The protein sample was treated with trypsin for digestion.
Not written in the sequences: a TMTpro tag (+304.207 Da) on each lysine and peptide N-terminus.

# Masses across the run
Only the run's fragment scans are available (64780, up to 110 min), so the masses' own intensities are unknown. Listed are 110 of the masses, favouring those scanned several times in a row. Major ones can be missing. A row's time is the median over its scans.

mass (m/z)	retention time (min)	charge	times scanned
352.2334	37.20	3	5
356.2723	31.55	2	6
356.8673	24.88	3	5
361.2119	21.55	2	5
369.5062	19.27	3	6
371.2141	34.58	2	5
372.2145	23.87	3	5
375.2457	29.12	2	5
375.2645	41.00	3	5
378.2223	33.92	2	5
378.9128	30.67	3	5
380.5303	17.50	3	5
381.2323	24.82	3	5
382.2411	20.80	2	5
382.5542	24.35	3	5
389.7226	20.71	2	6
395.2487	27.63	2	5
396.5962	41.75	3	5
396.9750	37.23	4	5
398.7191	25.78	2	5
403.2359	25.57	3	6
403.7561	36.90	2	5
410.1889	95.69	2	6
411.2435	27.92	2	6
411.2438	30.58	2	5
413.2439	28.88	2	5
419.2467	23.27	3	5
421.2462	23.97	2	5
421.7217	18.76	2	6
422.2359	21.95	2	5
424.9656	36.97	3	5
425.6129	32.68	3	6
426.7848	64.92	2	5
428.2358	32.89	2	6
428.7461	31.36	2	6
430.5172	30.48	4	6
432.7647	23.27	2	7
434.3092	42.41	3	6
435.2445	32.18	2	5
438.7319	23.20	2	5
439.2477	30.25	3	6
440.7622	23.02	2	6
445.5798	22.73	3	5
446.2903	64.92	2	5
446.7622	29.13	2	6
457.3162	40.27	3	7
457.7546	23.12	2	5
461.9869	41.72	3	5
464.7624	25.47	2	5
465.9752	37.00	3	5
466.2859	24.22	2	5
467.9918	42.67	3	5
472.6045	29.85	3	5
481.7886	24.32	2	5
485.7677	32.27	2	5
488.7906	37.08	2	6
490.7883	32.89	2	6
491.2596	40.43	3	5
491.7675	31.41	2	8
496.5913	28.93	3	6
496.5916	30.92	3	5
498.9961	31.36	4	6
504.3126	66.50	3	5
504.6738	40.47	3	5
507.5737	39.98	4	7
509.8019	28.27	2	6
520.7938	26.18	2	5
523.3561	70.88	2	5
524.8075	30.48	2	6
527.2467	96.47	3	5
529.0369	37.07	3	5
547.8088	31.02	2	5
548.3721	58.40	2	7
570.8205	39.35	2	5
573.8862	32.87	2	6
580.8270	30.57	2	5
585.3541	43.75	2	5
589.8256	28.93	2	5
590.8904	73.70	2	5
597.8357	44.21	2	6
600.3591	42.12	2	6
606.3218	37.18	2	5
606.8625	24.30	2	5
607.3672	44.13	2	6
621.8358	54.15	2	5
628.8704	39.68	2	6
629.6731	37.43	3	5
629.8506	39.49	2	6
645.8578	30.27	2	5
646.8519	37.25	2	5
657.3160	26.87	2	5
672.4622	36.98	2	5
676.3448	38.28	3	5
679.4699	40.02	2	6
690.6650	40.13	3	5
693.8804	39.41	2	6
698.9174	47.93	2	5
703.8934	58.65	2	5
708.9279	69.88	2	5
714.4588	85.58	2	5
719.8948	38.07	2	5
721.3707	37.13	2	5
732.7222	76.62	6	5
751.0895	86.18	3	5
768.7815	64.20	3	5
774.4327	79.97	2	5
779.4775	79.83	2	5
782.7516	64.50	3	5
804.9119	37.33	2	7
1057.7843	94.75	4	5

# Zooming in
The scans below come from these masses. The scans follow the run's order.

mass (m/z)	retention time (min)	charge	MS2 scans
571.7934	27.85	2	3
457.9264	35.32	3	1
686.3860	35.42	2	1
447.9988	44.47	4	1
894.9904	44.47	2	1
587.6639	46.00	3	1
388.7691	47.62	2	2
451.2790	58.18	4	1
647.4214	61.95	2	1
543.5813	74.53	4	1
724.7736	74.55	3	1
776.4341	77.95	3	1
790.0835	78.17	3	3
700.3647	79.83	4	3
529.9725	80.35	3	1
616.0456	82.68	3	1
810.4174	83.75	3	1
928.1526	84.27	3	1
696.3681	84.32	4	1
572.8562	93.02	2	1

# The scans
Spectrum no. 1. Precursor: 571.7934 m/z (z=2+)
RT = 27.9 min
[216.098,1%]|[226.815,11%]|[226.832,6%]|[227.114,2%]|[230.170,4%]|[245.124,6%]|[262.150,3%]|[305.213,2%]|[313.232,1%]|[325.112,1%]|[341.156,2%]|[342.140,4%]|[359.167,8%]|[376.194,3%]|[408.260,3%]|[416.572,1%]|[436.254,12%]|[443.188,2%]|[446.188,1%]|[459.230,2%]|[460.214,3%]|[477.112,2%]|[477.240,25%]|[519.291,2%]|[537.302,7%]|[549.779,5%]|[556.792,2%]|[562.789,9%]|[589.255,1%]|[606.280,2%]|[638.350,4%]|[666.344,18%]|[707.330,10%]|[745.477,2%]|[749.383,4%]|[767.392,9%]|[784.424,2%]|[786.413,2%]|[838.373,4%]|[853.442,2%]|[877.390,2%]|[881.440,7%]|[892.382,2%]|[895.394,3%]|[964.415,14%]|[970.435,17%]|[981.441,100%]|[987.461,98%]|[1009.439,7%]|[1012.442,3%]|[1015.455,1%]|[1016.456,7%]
Assignments: y2 +SR = 262.150; y3 +N = 376.194; y4 +T = 477.240; y5 +E = 606.280; y6 +T = 707.330; b1 +M = 436.254; b2 +T = 537.302; b3 +E = 666.344; b4 +T = 767.392; b5 +N = 881.440; y2-NH3 = 245.124; y3-NH3 = 359.167; y4-H2O = 459.230; y4-NH3 = 460.214; y5-NH3 = 589.255; b2-H2O = 519.291; b4-H2O = 749.383; a1 = 408.260; a3 = 638.350; a5 = 853.442; prec-H2O²⁺ = 562.789; int(TETN) = 446.188; intact tag = 305.213
Top hit: MTETNSR (98%)

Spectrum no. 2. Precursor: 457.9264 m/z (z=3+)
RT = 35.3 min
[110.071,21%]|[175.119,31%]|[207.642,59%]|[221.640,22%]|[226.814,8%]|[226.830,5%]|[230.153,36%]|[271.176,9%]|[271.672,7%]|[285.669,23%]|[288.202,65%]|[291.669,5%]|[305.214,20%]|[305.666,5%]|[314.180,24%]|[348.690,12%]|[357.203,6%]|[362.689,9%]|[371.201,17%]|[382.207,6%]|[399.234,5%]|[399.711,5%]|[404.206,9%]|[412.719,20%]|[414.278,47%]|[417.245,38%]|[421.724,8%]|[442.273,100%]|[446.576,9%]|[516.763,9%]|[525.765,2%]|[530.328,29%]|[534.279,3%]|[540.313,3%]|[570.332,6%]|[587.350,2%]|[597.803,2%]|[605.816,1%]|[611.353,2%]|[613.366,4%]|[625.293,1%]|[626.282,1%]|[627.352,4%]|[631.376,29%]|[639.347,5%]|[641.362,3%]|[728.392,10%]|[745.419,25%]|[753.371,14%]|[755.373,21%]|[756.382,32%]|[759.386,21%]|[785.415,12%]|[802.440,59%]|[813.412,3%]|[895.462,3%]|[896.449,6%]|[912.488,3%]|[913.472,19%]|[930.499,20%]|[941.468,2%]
Assignments: y1 +R = 175.119; y2 +I = 288.202; y3 +E = 417.245; y4 +I = 530.328; y5 +T = 631.376; y6 +N = 745.419; y7 +G = 802.440; y8 +Q = 930.499; b1 +H = 442.273; b1²⁺ = 221.640; b2 +Q = 570.332; b2²⁺ = 285.669; b3 +G = 627.352; b3²⁺ = 314.180; b4²⁺ +N = 371.201; b5²⁺ +T = 421.724; y2-NH3 = 271.176; y3-H2O = 399.234; y5-H2O = 613.366; y6-NH3 = 728.392; y7-NH3 = 785.415; y8-H2O = 912.488; y8-NH3 = 913.472; b3-NH3²⁺ = 305.666; b4-NH3²⁺ = 362.689; b5-H2O²⁺ = 412.719; b7-NH3²⁺ = 534.279; a1 = 414.278; imm. H = 110.071; intact tag = 305.214
Top hit: HQGNTIEIR (99%)

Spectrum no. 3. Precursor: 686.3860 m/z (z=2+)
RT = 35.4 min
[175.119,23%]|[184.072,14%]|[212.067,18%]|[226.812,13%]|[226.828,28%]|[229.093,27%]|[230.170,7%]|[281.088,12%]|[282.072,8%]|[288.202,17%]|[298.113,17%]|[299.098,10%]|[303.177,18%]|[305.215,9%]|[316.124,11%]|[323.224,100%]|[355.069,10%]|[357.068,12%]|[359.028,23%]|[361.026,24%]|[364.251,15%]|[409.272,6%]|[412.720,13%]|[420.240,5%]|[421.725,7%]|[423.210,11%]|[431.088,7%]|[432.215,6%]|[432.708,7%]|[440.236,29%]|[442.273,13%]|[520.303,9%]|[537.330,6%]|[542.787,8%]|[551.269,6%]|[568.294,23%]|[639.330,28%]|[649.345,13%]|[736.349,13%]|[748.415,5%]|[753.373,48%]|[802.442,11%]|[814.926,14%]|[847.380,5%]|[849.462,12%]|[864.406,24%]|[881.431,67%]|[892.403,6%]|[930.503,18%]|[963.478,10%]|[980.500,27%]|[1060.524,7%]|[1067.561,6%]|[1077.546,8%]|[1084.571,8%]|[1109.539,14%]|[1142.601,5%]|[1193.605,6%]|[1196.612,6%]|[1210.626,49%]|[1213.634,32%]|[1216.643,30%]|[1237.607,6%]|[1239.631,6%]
Same neutral mass as scan 2, in a different charge state and at about the same time. The peaks in common include that scan's b1, b5²⁺, y1, y2, y7 and y8.
Assignments: y1 +R = 175.119; y2 +I = 288.202; y7 = 802.442; y8 +Q = 930.503; b1 +H = 442.273; b5²⁺ = 421.725; b7 +IE = 1084.571; b7²⁺ = 542.787; b5-H2O²⁺ = 412.720; intact tag = 305.215
Top hit: HQGNTIEIR (90%)
Further peaks fit a co-eluting peptide: NNSLSQEVQNAQHQR [z=3] - y2 = 303.177; y3 = 440.236; y4 = 568.294; y5 = 639.330; y6 = 753.373; y7 = 881.431; y8 = 980.500; b7 = 1077.546; y9 = 1109.539; y10 = 1237.607

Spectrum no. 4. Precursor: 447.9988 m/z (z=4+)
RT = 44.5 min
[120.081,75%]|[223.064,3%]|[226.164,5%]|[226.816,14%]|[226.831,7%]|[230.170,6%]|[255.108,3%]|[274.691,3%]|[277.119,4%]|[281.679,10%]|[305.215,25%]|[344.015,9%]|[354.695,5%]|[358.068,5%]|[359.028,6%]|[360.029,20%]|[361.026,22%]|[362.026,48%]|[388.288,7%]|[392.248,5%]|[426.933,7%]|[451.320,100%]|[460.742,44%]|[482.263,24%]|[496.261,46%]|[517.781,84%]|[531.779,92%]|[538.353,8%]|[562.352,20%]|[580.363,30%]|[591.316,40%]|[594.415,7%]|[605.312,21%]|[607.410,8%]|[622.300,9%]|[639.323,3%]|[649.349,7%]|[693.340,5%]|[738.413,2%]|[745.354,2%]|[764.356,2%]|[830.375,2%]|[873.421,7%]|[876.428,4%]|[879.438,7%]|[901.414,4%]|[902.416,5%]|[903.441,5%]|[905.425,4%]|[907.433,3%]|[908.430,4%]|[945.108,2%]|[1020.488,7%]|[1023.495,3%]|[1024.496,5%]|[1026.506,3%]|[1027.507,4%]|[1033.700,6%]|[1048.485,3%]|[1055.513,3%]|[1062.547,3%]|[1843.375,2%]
Assignments: y1 +K = 451.320; y1²⁺ = 226.164; y2 +E = 580.363; b1 +S = 392.248; b4 +AAD = 649.349; b6²⁺ +RD = 460.742; b7²⁺ +A = 496.261; b8 +A = 1062.547; b8²⁺ = 531.779; b9²⁺ +F = 605.312; y2-H2O = 562.352; y2-H2O²⁺ = 281.679; b6-NH3 = 903.441; int(FE) = 277.119; imm. F = 120.081; intact tag = 305.215
Top hit: SAADRDAAFEK (99%)

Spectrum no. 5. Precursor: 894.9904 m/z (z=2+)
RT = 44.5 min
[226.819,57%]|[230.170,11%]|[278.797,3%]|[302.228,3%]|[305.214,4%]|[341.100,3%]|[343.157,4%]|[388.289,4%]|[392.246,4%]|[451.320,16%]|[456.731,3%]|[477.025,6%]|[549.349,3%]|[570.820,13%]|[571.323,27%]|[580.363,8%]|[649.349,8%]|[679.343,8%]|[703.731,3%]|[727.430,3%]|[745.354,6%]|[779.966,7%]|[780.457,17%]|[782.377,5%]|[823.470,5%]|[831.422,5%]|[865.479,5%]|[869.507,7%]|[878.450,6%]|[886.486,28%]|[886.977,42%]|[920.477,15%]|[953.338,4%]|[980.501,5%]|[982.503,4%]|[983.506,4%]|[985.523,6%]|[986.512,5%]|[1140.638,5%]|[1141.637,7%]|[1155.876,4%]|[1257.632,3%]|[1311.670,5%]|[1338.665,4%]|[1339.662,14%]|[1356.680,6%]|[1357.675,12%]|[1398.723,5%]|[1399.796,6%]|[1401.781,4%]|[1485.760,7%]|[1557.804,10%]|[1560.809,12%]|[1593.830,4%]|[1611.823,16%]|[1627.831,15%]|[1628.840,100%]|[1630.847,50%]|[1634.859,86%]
Same neutral mass as scan 4, in a different charge state and at about the same time. Recurring here: that scan's b1, b4, y1 and y2.
Assignments: y1 +K = 451.320; y2 +E = 580.363; y3 +F = 727.430; y5 +AA = 869.507; y7 +RD = 1140.638; y7²⁺ = 570.820; b1 +S = 392.246; b4 +AAD = 649.349; b6 +RD = 920.477; b10 = 1338.665; y4-H2O = 780.457; prec-NH3²⁺ = 886.486; intact tag = 305.214
Top hit: SAADRDAAFEK (99%)

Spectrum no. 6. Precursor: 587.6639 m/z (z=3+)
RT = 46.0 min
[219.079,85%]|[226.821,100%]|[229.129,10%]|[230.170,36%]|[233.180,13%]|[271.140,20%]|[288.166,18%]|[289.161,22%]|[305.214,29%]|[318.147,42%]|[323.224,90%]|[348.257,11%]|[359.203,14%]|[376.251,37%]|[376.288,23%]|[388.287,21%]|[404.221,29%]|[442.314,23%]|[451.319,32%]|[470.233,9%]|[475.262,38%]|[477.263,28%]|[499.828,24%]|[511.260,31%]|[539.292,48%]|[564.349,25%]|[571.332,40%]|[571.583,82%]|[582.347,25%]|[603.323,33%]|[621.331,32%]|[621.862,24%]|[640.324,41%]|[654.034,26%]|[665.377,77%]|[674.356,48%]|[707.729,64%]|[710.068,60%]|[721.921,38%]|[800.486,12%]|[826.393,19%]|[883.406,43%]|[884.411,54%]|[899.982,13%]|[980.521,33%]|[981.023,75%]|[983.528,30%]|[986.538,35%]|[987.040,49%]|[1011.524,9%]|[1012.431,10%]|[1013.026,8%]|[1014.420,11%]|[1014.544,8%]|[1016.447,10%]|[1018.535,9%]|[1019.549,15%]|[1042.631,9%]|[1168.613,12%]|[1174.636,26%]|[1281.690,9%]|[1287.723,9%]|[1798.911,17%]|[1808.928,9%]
Assignments: nothing assigned
Top hit: unidentified

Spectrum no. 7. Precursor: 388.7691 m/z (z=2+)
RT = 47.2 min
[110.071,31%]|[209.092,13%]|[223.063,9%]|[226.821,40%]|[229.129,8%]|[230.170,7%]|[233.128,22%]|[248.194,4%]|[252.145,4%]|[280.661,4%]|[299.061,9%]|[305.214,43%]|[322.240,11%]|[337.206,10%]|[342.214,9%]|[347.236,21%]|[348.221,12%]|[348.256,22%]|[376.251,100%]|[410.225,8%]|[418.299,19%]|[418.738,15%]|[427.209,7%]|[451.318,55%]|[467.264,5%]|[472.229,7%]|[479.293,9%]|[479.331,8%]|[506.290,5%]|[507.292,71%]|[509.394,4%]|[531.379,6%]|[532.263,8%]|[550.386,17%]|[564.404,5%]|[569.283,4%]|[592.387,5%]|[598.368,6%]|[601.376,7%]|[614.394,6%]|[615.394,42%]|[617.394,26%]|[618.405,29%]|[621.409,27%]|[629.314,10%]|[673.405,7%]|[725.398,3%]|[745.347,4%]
Assignments: nothing assigned
Top hit: no peptide assigned

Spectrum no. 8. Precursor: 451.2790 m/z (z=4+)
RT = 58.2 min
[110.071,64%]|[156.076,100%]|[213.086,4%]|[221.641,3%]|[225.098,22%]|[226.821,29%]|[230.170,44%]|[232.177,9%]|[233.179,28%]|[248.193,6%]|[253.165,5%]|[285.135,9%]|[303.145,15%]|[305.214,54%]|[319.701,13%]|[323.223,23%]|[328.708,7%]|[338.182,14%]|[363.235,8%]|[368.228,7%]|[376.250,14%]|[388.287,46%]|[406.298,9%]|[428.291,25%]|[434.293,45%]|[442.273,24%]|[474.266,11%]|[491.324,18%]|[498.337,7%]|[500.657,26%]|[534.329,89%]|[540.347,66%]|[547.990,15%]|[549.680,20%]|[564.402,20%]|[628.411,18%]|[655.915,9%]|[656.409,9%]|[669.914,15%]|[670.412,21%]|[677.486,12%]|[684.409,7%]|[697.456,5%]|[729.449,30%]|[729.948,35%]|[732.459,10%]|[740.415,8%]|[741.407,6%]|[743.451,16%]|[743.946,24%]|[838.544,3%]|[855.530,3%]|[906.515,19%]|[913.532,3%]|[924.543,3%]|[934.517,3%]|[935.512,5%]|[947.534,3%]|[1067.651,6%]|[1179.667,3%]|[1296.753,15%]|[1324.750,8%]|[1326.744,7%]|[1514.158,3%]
Assignments: y1 +H = 156.076; y2 +F = 303.145; y3²⁺ +K = 368.228; y5 +PD = 947.534; y5²⁺ = 474.266; b1 +A = 376.250; b3²⁺ +LR = 323.223; b5²⁺ +PL = 428.291; b7 +PD = 1067.651; b7²⁺ = 534.329; b8³⁺ +K = 500.657; b9³⁺ +F = 549.680; y2-H2O = 285.135; b3-NH3 = 628.411; b4-NH3²⁺ = 363.235; b5-NH3 = 838.544; int(PLPDK) = 855.530; imm. H = 110.071; intact tag = 305.214
Top hit: ALRPLPDKFH (99%)

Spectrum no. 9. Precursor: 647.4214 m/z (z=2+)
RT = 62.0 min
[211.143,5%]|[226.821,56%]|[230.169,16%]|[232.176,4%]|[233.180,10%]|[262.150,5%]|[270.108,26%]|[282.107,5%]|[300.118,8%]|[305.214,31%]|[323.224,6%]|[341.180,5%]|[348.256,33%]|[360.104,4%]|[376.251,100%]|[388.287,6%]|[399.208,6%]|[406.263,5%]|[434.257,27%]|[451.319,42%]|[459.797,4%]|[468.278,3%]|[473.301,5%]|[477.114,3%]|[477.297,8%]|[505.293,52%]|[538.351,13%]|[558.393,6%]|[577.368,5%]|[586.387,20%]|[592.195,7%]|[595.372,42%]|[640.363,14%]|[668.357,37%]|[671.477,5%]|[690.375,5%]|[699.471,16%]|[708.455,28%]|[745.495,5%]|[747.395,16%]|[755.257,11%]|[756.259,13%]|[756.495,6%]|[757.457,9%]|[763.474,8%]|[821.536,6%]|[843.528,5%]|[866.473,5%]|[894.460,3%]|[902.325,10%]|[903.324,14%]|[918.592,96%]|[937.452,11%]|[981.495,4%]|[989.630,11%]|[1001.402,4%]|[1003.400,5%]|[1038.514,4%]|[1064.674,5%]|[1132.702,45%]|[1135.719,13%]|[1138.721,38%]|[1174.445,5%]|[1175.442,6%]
Assignments: y1 +K = 451.319; y2 +S = 538.351; y3 +G = 595.372; y4 +L = 708.455; y5 +L = 821.536; y6 +P = 918.592; y6²⁺ = 459.797; b1 +A = 376.251; b2 +P = 473.301; b3 +L = 586.387; b4 +L = 699.471; b5 +G = 756.495; b6 +S = 843.528; y3-H2O = 577.368; a1 = 348.256; a3 = 558.393; a4 = 671.477; int(PL) = 211.143; int(PLLGS) = 468.278; intact tag = 305.214
Top hit: APLLGSK (99%)

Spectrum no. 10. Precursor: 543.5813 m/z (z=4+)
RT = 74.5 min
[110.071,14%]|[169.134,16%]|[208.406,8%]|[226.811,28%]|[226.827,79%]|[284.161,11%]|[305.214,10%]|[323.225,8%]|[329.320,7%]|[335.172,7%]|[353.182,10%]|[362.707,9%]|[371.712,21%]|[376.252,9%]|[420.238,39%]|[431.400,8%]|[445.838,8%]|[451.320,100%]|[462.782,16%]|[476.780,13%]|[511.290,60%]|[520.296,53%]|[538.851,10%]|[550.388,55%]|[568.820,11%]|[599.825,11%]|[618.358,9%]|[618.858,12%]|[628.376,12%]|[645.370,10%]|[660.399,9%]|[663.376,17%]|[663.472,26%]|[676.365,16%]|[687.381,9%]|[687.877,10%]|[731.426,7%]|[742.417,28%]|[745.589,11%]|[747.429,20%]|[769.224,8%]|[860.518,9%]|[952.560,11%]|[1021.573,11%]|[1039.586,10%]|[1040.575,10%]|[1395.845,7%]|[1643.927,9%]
Assignments: y1 +K = 451.320; y2 +V = 550.388; y3 +L = 663.472; b3 +HVS = 628.376; b4 +N = 742.417; b4²⁺ = 371.712; b5²⁺ +P = 420.238; b6 +L = 952.560; b6²⁺ = 476.780; b7 +S = 1039.586; b7²⁺ = 520.296; b8²⁺ +P = 568.820; b9²⁺ +V = 618.358; b4-H2O²⁺ = 362.707; b7-H2O = 1021.573; b7-H2O²⁺ = 511.290; int(SPV) = 284.161; imm. H = 110.071; intact tag = 305.214; b9²⁺ 13C = 618.858
Top hit: HVSNPLSPVSSVLVK (99%)

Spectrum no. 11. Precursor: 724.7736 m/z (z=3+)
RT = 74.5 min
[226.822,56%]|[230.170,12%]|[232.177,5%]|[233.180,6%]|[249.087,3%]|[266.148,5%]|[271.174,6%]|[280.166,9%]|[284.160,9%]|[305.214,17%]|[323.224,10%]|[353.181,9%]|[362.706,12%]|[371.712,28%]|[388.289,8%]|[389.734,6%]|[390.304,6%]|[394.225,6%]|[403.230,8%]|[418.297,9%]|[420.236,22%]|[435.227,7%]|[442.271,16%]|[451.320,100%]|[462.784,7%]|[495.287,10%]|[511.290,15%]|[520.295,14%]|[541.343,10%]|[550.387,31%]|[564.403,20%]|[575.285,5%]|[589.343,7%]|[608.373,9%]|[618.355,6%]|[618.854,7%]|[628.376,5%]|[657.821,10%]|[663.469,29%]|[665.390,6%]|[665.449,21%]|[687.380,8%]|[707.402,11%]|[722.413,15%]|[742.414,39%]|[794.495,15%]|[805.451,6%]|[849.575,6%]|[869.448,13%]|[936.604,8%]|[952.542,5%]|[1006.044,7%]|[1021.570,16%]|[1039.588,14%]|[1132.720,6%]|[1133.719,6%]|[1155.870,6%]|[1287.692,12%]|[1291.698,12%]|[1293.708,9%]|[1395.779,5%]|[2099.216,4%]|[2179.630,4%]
Assignments: y1 +K = 451.320; y2 +V = 550.387; y3 +L = 663.469; y5 +SV = 849.575; y6 +S = 936.604; y8 +PV = 1132.720; b1 +H = 442.271; b2 +V = 541.343; b2²⁺ = 271.174; b3 +S = 628.376; b4 +N = 742.414; b4²⁺ = 371.712; b5²⁺ +P = 420.236; b6 +L = 952.542; b7 +S = 1039.588; b7²⁺ = 520.295; b9²⁺ +PV = 618.355; b4-H2O²⁺ = 362.706; b7-H2O = 1021.570; b7-H2O²⁺ = 511.290; int(SPV-H2O) = 266.148; int(SPV) = 284.160; intact tag = 305.214; b9²⁺ 13C = 618.854; y8 13C = 1133.719
Top hit: HVSNPLSPVSSVLVK selected as M+1 (99%)

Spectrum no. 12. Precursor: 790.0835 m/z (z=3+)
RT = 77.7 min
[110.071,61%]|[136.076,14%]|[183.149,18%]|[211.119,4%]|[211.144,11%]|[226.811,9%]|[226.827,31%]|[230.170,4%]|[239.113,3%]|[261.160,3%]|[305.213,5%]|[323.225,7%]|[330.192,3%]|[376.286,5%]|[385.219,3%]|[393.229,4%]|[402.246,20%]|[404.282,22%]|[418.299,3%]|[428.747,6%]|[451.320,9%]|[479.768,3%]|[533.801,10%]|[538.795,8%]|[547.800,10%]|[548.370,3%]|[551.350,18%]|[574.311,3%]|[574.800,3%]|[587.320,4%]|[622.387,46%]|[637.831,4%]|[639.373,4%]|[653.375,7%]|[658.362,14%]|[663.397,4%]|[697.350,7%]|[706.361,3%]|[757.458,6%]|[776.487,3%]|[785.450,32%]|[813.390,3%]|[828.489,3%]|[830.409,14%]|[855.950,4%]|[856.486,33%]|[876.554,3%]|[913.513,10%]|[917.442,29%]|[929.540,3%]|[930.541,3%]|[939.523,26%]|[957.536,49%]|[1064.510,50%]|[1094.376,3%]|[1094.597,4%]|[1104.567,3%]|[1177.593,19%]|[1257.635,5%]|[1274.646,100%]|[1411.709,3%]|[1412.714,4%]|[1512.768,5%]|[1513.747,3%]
Assignments: y3 +NLR = 402.246; y5 +AN = 587.320; y6 +A = 658.362; y8 +GN[Deamidated] = 830.409; y9 +S = 917.442; y10 +F = 1064.510; y11 +I = 1177.593; y12 +P = 1274.646; y12²⁺ = 637.831; y13 +H = 1411.709; y13²⁺ = 706.361; b1 +V = 404.282; b2 +F = 551.350; b3 +A = 622.387; b4 +Y = 785.450; b5 +A = 856.486; b6 +T = 957.536; b7 +H = 1094.597; b7²⁺ = 547.800; b13²⁺ = 855.950; y3-NH3 = 385.219; y8-NH3 = 813.390; y13-H2O²⁺ = 697.350; b6-H2O = 939.523; b7-H2O²⁺ = 538.795; a1 = 376.286; a4 = 757.458; a5 = 828.489; a6 = 929.540; int(PI-CO) = 183.149; int(TH-CO) = 211.119; int(PI) = 211.144; int(TH) = 239.113; int(IF) = 261.160; imm. H = 110.071; imm. Y = 136.076; intact tag = 305.213; a6 13C = 930.541; y13 13C = 1412.714
Top hit: VFAYATHPIFSGN[Deamidated]AANNLR (95%)

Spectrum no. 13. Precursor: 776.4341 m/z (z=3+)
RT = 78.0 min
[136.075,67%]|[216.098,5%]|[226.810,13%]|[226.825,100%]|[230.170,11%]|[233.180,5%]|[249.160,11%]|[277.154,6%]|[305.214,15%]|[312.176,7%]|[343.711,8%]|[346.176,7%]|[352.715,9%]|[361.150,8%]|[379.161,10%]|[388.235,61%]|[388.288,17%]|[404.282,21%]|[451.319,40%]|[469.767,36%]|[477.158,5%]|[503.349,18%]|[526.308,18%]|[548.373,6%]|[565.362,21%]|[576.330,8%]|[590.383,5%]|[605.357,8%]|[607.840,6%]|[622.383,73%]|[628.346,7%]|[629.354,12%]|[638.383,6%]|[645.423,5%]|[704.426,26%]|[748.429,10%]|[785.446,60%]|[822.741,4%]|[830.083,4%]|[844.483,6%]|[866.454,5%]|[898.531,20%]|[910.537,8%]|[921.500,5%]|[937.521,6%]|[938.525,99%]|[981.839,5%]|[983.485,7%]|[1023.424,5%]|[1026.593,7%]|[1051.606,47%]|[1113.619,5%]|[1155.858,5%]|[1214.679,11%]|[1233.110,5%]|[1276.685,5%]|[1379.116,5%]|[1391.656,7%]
Assignments: y1 +K = 451.319; y2 +N = 565.362; y3 +G = 622.383; y4 +Y = 785.446; y5 +L = 898.531; y6 +Q = 1026.593; y7 +S = 1113.619; y8 +Y = 1276.685; b1 +V = 404.282; b2 +V = 503.349; b3 +S = 590.383; b4 +N = 704.426; b6 +AY = 938.525; b7 +I = 1051.606; b8 +Y = 1214.679; y3-NH3 = 605.357; b6-NH3 = 921.500; int(SQ) = 216.098; int(YI-CO) = 249.160; int(YI) = 277.154; int(YSQ-H2O) = 361.150; int(YSQ) = 379.161; imm. Y = 136.075; intact tag = 305.214
Top hit: VVSNAYIYSQLYGNK (99%)

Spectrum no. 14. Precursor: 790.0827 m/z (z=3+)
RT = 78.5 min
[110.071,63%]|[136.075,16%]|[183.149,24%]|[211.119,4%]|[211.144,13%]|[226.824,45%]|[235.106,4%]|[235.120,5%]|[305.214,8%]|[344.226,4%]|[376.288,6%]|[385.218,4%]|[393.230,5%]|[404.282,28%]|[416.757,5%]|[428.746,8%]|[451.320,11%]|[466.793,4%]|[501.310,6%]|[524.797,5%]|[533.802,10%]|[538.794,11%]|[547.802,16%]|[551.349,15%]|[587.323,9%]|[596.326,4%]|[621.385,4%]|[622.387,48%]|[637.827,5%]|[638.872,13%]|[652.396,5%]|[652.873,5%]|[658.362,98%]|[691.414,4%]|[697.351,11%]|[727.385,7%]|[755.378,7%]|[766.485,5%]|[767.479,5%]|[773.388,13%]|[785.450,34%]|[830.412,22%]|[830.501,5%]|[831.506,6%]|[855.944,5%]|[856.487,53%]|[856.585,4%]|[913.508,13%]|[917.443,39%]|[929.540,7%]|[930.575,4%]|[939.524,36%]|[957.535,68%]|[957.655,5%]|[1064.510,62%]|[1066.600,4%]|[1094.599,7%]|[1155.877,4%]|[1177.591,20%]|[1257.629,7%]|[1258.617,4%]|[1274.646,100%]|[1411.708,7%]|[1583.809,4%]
Same precursor as scan 12. Recurring here: that scan's y6, y8, y9, y10, y11, y12, y12²⁺ and y13.
Assignments: y5 = 587.323; y6 +A = 658.362; y7 +N[Deamidated] = 773.388; y8 +G = 830.412; y9 +S = 917.443; y10 +F = 1064.510; y11 +I = 1177.591; y12 +P = 1274.646; y12²⁺ = 637.827; y13 +H = 1411.708; b1 +V = 404.282; b2 +F = 551.349; b3 +A = 622.387; b4 +Y = 785.450; b5 +A = 856.487; b6 +T = 957.535; b7 +H = 1094.599; b7²⁺ = 547.802; b8²⁺ +P = 596.326; b9²⁺ +I = 652.873; b13²⁺ = 855.944; y3-NH3 = 385.218; y12-NH3 = 1257.629; y13-H2O²⁺ = 697.351; b6-H2O = 939.524; b7-H2O²⁺ = 538.794; a1 = 376.288; a6 = 929.540; a7 = 1066.600; int(PI-CO) = 183.149; int(PI) = 211.144; int(AY) = 235.106; int(HP) = 235.120; imm. H = 110.071; imm. Y = 136.075; intact tag = 305.214
Top hit: VFAYATHPIFSGN[Deamidated]AANNLR (99%)

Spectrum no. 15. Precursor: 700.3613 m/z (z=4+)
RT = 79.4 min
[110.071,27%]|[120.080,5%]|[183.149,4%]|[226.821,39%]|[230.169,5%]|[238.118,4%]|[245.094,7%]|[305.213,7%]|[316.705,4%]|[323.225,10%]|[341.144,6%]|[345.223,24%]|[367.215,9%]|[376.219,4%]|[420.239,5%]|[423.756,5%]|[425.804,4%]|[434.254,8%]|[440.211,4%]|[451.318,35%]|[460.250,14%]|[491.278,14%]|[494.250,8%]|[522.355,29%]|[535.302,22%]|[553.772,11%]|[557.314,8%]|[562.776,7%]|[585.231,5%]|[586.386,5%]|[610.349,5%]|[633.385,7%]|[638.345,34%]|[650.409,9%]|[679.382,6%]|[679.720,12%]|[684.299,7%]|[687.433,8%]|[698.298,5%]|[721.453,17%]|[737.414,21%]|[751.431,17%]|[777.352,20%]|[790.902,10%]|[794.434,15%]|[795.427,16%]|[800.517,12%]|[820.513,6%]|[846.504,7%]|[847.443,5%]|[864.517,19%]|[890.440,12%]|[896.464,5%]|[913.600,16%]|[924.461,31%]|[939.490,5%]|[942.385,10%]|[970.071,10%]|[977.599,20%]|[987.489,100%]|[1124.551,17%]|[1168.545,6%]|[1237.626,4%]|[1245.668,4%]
Assignments: y1 +K = 451.318; y2 +A = 522.355; y3 +Q = 650.409; y4 +A = 721.453; y5 +V = 820.513; b1 +E = 434.254; b2 +T = 535.302; b4 +PY = 795.427; b5 +E = 924.461; b7 +PM[Oxidation] = 1168.545; y3-NH3 = 633.385; a5 = 896.464; int(PEN) = 341.144; int(PENV) = 440.211; int(PM[Oxidation]PEN) = 585.231; int(PM[Oxidation]PENV) = 684.299; int(PENVEE) = 698.298; intact tag = 305.213
Top hit: ETPYEPM[Oxidation]PENVEEIVAQAK (90%)
Further peaks fit a co-eluting peptide: M[Oxidation]VVTLIHPIAMDDGLR [z=3] - y3 = 345.223; y4 = 460.250; b4 = 751.431; y7 = 777.352; b5 = 864.517; y8 = 890.440; b6 = 977.599; y9 = 987.489; y10 = 1124.551; y11 = 1237.626

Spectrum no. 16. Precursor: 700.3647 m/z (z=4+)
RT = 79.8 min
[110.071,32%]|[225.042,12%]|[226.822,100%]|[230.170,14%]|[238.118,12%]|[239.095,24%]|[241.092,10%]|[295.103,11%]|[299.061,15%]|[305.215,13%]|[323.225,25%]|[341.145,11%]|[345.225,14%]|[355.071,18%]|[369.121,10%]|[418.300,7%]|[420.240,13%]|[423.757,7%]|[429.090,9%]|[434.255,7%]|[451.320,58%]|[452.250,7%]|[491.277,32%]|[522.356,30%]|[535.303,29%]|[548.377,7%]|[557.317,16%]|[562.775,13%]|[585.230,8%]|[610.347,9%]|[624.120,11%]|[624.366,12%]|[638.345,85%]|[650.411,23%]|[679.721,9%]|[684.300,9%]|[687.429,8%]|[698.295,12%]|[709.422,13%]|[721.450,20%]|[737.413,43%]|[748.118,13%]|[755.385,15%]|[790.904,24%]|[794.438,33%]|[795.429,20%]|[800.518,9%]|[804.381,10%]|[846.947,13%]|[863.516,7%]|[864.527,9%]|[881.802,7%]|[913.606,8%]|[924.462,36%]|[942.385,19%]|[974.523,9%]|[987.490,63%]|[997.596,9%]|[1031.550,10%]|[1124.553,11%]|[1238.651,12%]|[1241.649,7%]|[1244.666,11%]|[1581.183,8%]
Same precursor as scan 15 and at about the same time. The peaks in common include scan 15's b1, b2, b5, y1, y2, y3 and y4.
Assignments: y1 +K = 451.320; y2 +A = 522.356; y3 +Q = 650.411; y4 +A = 721.450; b1 +E = 434.255; b2 +T = 535.303; b5 +PYE = 924.462; intact tag = 305.215
Top hit: ETPYEPM[Oxidation]PENVEEIVAQAK (90%)

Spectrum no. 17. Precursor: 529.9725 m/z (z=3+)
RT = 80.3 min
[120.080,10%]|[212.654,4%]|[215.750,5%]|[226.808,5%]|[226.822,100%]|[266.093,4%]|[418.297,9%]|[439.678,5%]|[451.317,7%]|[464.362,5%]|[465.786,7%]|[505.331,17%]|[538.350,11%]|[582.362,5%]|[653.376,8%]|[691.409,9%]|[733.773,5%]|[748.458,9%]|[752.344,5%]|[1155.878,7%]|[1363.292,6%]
Assignments: y1 +K = 451.317; y2 +S = 538.350; y3 +D = 653.376; b1 +I = 418.297; b2 +S = 505.331; b3 +W = 691.409; imm. F = 120.080
Top hit: ISWFPDSK (99%)

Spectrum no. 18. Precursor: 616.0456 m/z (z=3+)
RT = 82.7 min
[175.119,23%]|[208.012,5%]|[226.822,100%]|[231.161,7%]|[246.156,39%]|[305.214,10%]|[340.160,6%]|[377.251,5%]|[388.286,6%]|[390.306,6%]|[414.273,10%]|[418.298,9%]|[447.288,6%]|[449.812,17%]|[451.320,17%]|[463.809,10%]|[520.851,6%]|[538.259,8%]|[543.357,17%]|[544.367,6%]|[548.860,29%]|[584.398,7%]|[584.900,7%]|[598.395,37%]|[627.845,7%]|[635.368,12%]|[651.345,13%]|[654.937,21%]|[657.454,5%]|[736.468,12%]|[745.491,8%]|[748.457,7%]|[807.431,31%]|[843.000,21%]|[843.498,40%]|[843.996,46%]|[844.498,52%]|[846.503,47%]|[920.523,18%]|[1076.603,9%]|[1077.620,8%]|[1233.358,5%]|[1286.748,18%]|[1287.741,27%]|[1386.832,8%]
Assignments: y1 +R = 175.119; y2 +A = 246.156; y4 +YE = 538.259; y5 +I = 651.345; y7 +GV = 807.431; y8 +I = 920.523; y10 +GV = 1076.603; y12 +PL = 1286.748; b1²⁺ +R = 231.161; b5²⁺ = 414.273; b6²⁺ +V = 463.809; b8²⁺ +IG = 548.860; b9²⁺ +V = 598.395; b10²⁺ +I = 654.937; b11²⁺ +Y = 736.468; y12-NH3²⁺ = 635.368; b2-NH3 = 543.357; b4-NH3²⁺ = 377.251; intact tag = 305.214; y12 13C = 1287.741
Top hit: RVPLGVIGVIYEAR (99%)

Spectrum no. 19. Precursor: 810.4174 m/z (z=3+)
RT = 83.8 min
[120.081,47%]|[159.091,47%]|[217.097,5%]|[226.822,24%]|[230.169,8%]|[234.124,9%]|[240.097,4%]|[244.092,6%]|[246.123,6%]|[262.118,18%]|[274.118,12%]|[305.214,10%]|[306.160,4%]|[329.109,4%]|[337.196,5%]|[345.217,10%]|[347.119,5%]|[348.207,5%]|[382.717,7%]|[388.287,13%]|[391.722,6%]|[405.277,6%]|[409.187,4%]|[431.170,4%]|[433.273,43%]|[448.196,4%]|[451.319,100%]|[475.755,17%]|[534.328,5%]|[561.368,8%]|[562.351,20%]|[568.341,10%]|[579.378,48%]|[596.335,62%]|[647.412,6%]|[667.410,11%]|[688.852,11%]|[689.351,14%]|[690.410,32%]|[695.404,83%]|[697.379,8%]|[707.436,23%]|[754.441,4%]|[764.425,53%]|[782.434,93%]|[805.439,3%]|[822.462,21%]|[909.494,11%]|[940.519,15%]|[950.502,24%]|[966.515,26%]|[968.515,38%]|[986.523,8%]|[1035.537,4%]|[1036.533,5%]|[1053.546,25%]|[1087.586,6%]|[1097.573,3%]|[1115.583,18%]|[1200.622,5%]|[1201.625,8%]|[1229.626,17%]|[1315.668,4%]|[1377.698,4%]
Assignments: y1 +K = 451.319; y2 +Q = 579.378; y3 +Q = 707.436; y4 +D = 822.462; y5 +S = 909.494; y6 +G = 966.515; y7 +S = 1053.546; y8 +F = 1200.622; b1 +Q = 433.273; b2 +Y = 596.335; b3 +V = 695.404; b4 +S = 782.434; b5 +W = 968.515; b6 +F = 1115.583; b7 +N = 1229.626; y2-H2O = 561.368; y2-NH3 = 562.351; y3-NH3 = 690.410; y4-NH3 = 805.439; y7-H2O = 1035.537; b4-H2O = 764.425; b5-H2O = 950.502; b6-H2O = 1097.573; a1 = 405.277; a2 = 568.341; a3 = 667.410; a4 = 754.441; a5 = 940.519; a6 = 1087.586; a7 = 1201.625; int(FN-CO) = 234.124; int(DQ) = 244.092; int(SW-CO) = 246.123; int(FN) = 262.118; int(SW) = 274.118; int(SGSD) = 347.119; int(FNF) = 409.187; int(WFN) = 448.196; imm. F = 120.081; imm. W = 159.091; intact tag = 305.214
Top hit: QYVSWFNFSGSDQQK (99%)

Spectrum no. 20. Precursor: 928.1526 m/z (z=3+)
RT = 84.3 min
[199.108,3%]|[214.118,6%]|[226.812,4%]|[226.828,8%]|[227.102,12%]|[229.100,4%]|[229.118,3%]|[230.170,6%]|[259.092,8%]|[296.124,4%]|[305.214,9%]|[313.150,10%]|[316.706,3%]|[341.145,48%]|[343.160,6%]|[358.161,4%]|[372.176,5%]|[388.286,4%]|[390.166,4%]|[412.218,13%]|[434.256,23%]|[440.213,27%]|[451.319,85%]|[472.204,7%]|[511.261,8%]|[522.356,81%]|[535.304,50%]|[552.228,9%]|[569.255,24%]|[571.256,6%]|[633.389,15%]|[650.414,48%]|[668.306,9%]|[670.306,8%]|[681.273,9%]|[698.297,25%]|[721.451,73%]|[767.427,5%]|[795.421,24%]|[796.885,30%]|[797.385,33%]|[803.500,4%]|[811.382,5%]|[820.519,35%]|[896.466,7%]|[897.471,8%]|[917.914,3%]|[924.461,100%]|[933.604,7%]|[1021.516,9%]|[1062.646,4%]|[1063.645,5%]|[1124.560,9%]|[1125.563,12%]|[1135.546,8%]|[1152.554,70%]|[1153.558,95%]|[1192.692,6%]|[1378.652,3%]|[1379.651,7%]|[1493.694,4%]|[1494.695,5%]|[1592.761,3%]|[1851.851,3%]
Against scan 15, the neutral mass is about 15.98 Da lighter. Shared peaks include that scan's b2, b4, b5, y1, y2, y3, y4 and y5. Moved by the same mass: scan 15's b7 to 1152.554.
Assignments: y1 +K = 451.319; y2 +A = 522.356; y3 +Q = 650.414; y4 +A = 721.451; y5 +V = 820.519; y6 +I = 933.604; y7 +E = 1062.646; y11²⁺ = 767.427; b1 +E = 434.256; b2 +T = 535.304; b4 +PY = 795.421; b5 +E = 924.461; b6 +P = 1021.516; b7 +M = 1152.554; b9 +PE = 1378.652; y3-NH3 = 633.389; y5-NH3 = 803.500; a5 = 896.466; a7 = 1124.560; int(TP) = 199.108; int(NV) = 214.118; int(EP) = 227.102; int(PM) = 229.100; int(VE) = 229.118; int(EE) = 259.092; int(PEN) = 341.145; int(ENV) = 343.160; int(VEE) = 358.161; int(EEI) = 372.176; int(PYE) = 390.166; int(PENV) = 440.213; int(ENVE) = 472.204; int(PENVE) = 569.255; int(PMPENV) = 668.306; int(PENVEE) = 698.297; intact tag = 305.214; y7 13C = 1063.645; a7 13C = 1125.563; b7 13C = 1153.558
Top hit: ETPYEPMPENVEEIVAQAK (99%)

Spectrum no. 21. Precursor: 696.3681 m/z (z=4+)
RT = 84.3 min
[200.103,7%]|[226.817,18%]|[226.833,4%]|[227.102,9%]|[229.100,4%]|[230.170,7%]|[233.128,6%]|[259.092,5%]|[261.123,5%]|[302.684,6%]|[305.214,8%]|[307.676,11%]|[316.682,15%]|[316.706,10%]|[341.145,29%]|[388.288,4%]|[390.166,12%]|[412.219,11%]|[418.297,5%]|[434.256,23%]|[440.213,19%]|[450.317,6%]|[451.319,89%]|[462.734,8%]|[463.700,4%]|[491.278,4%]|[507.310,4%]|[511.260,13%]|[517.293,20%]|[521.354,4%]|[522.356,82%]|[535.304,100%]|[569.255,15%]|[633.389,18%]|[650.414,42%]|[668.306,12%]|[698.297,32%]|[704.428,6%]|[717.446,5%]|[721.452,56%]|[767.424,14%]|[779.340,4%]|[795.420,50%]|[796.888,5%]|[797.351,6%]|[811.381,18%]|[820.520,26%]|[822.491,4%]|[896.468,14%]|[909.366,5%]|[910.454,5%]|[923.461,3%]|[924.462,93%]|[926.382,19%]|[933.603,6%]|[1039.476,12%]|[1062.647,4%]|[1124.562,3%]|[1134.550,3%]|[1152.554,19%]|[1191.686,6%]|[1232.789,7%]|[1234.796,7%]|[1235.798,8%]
The same neutral mass as scan 20, in a different charge state and at about the same time. Recurring here: scan 20's y1, y2, y3, y4, y5, y6, y7 and y11²⁺.
Assignments: y1 +K = 451.319; y2 +A = 522.356; y3 +Q = 650.414; y4 +A = 721.452; y5 +V = 820.520; y6 +I = 933.603; y7 +E = 1062.647; y8 +E = 1191.686; y11²⁺ +ENV = 767.424; b1 +E = 434.256; b2 +T = 535.304; b4 +PY = 795.420; b5 +E = 924.462; b7 +PM = 1152.554; y3-NH3 = 633.389; y4-NH3 = 704.428; b2-H2O = 517.293; b7-H2O = 1134.550; a2 = 507.310; a5 = 896.468; a7 = 1124.562; int(AQ) = 200.103; int(EP) = 227.102; int(PM) = 229.100; int(PY-CO) = 233.128; int(EE) = 259.092; int(PY) = 261.123; int(PEN) = 341.145; int(PYE) = 390.166; int(PENV) = 440.213; int(PENVE) = 569.255; int(PMPENV) = 668.306; int(PENVEE) = 698.297; intact tag = 305.214
Top hit: ETPYEPMPENVEEIVAQAK (99%)

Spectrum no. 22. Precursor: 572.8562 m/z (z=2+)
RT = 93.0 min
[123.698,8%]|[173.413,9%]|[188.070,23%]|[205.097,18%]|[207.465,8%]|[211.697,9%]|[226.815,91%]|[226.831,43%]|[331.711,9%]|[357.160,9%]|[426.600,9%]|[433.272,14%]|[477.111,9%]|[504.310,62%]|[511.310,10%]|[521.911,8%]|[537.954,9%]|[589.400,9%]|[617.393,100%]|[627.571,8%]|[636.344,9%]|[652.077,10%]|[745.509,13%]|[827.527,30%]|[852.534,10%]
Assignments: y1 +W = 205.097; b1 +Q = 433.272; b2 +A = 504.310; b3 +L = 617.393; b5 +PL = 827.527; a3 = 589.400
Top hit: QALPLLW (98%)

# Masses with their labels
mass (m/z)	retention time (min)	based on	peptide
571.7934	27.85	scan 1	MTETNSR
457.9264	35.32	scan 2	HQGNTIEIR
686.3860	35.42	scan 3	HQGNTIEIR
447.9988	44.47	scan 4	SAADRDAAFEK
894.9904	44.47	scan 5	SAADRDAAFEK
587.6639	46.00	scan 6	unknown
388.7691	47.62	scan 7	unknown
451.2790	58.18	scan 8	ALRPLPDKFH
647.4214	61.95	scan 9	APLLGSK
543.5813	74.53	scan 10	HVSNPLSPVSSVLVK
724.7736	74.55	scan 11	HVSNPLSPVSSVLVK selected as M+1
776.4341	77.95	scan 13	VVSNAYIYSQLYGNK
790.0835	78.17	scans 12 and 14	VFAYATHPIFSGN[Deamidated]AANNLR
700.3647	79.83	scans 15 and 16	ETPYEPM[Oxidation]PENVEEIVAQAK
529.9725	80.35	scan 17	ISWFPDSK
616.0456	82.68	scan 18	RVPLGVIGVIYEAR
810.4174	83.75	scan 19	QYVSWFNFSGSDQQK
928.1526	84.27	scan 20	ETPYEPMPENVEEIVAQAK
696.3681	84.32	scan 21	ETPYEPMPENVEEIVAQAK
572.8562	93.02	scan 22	QALPLLW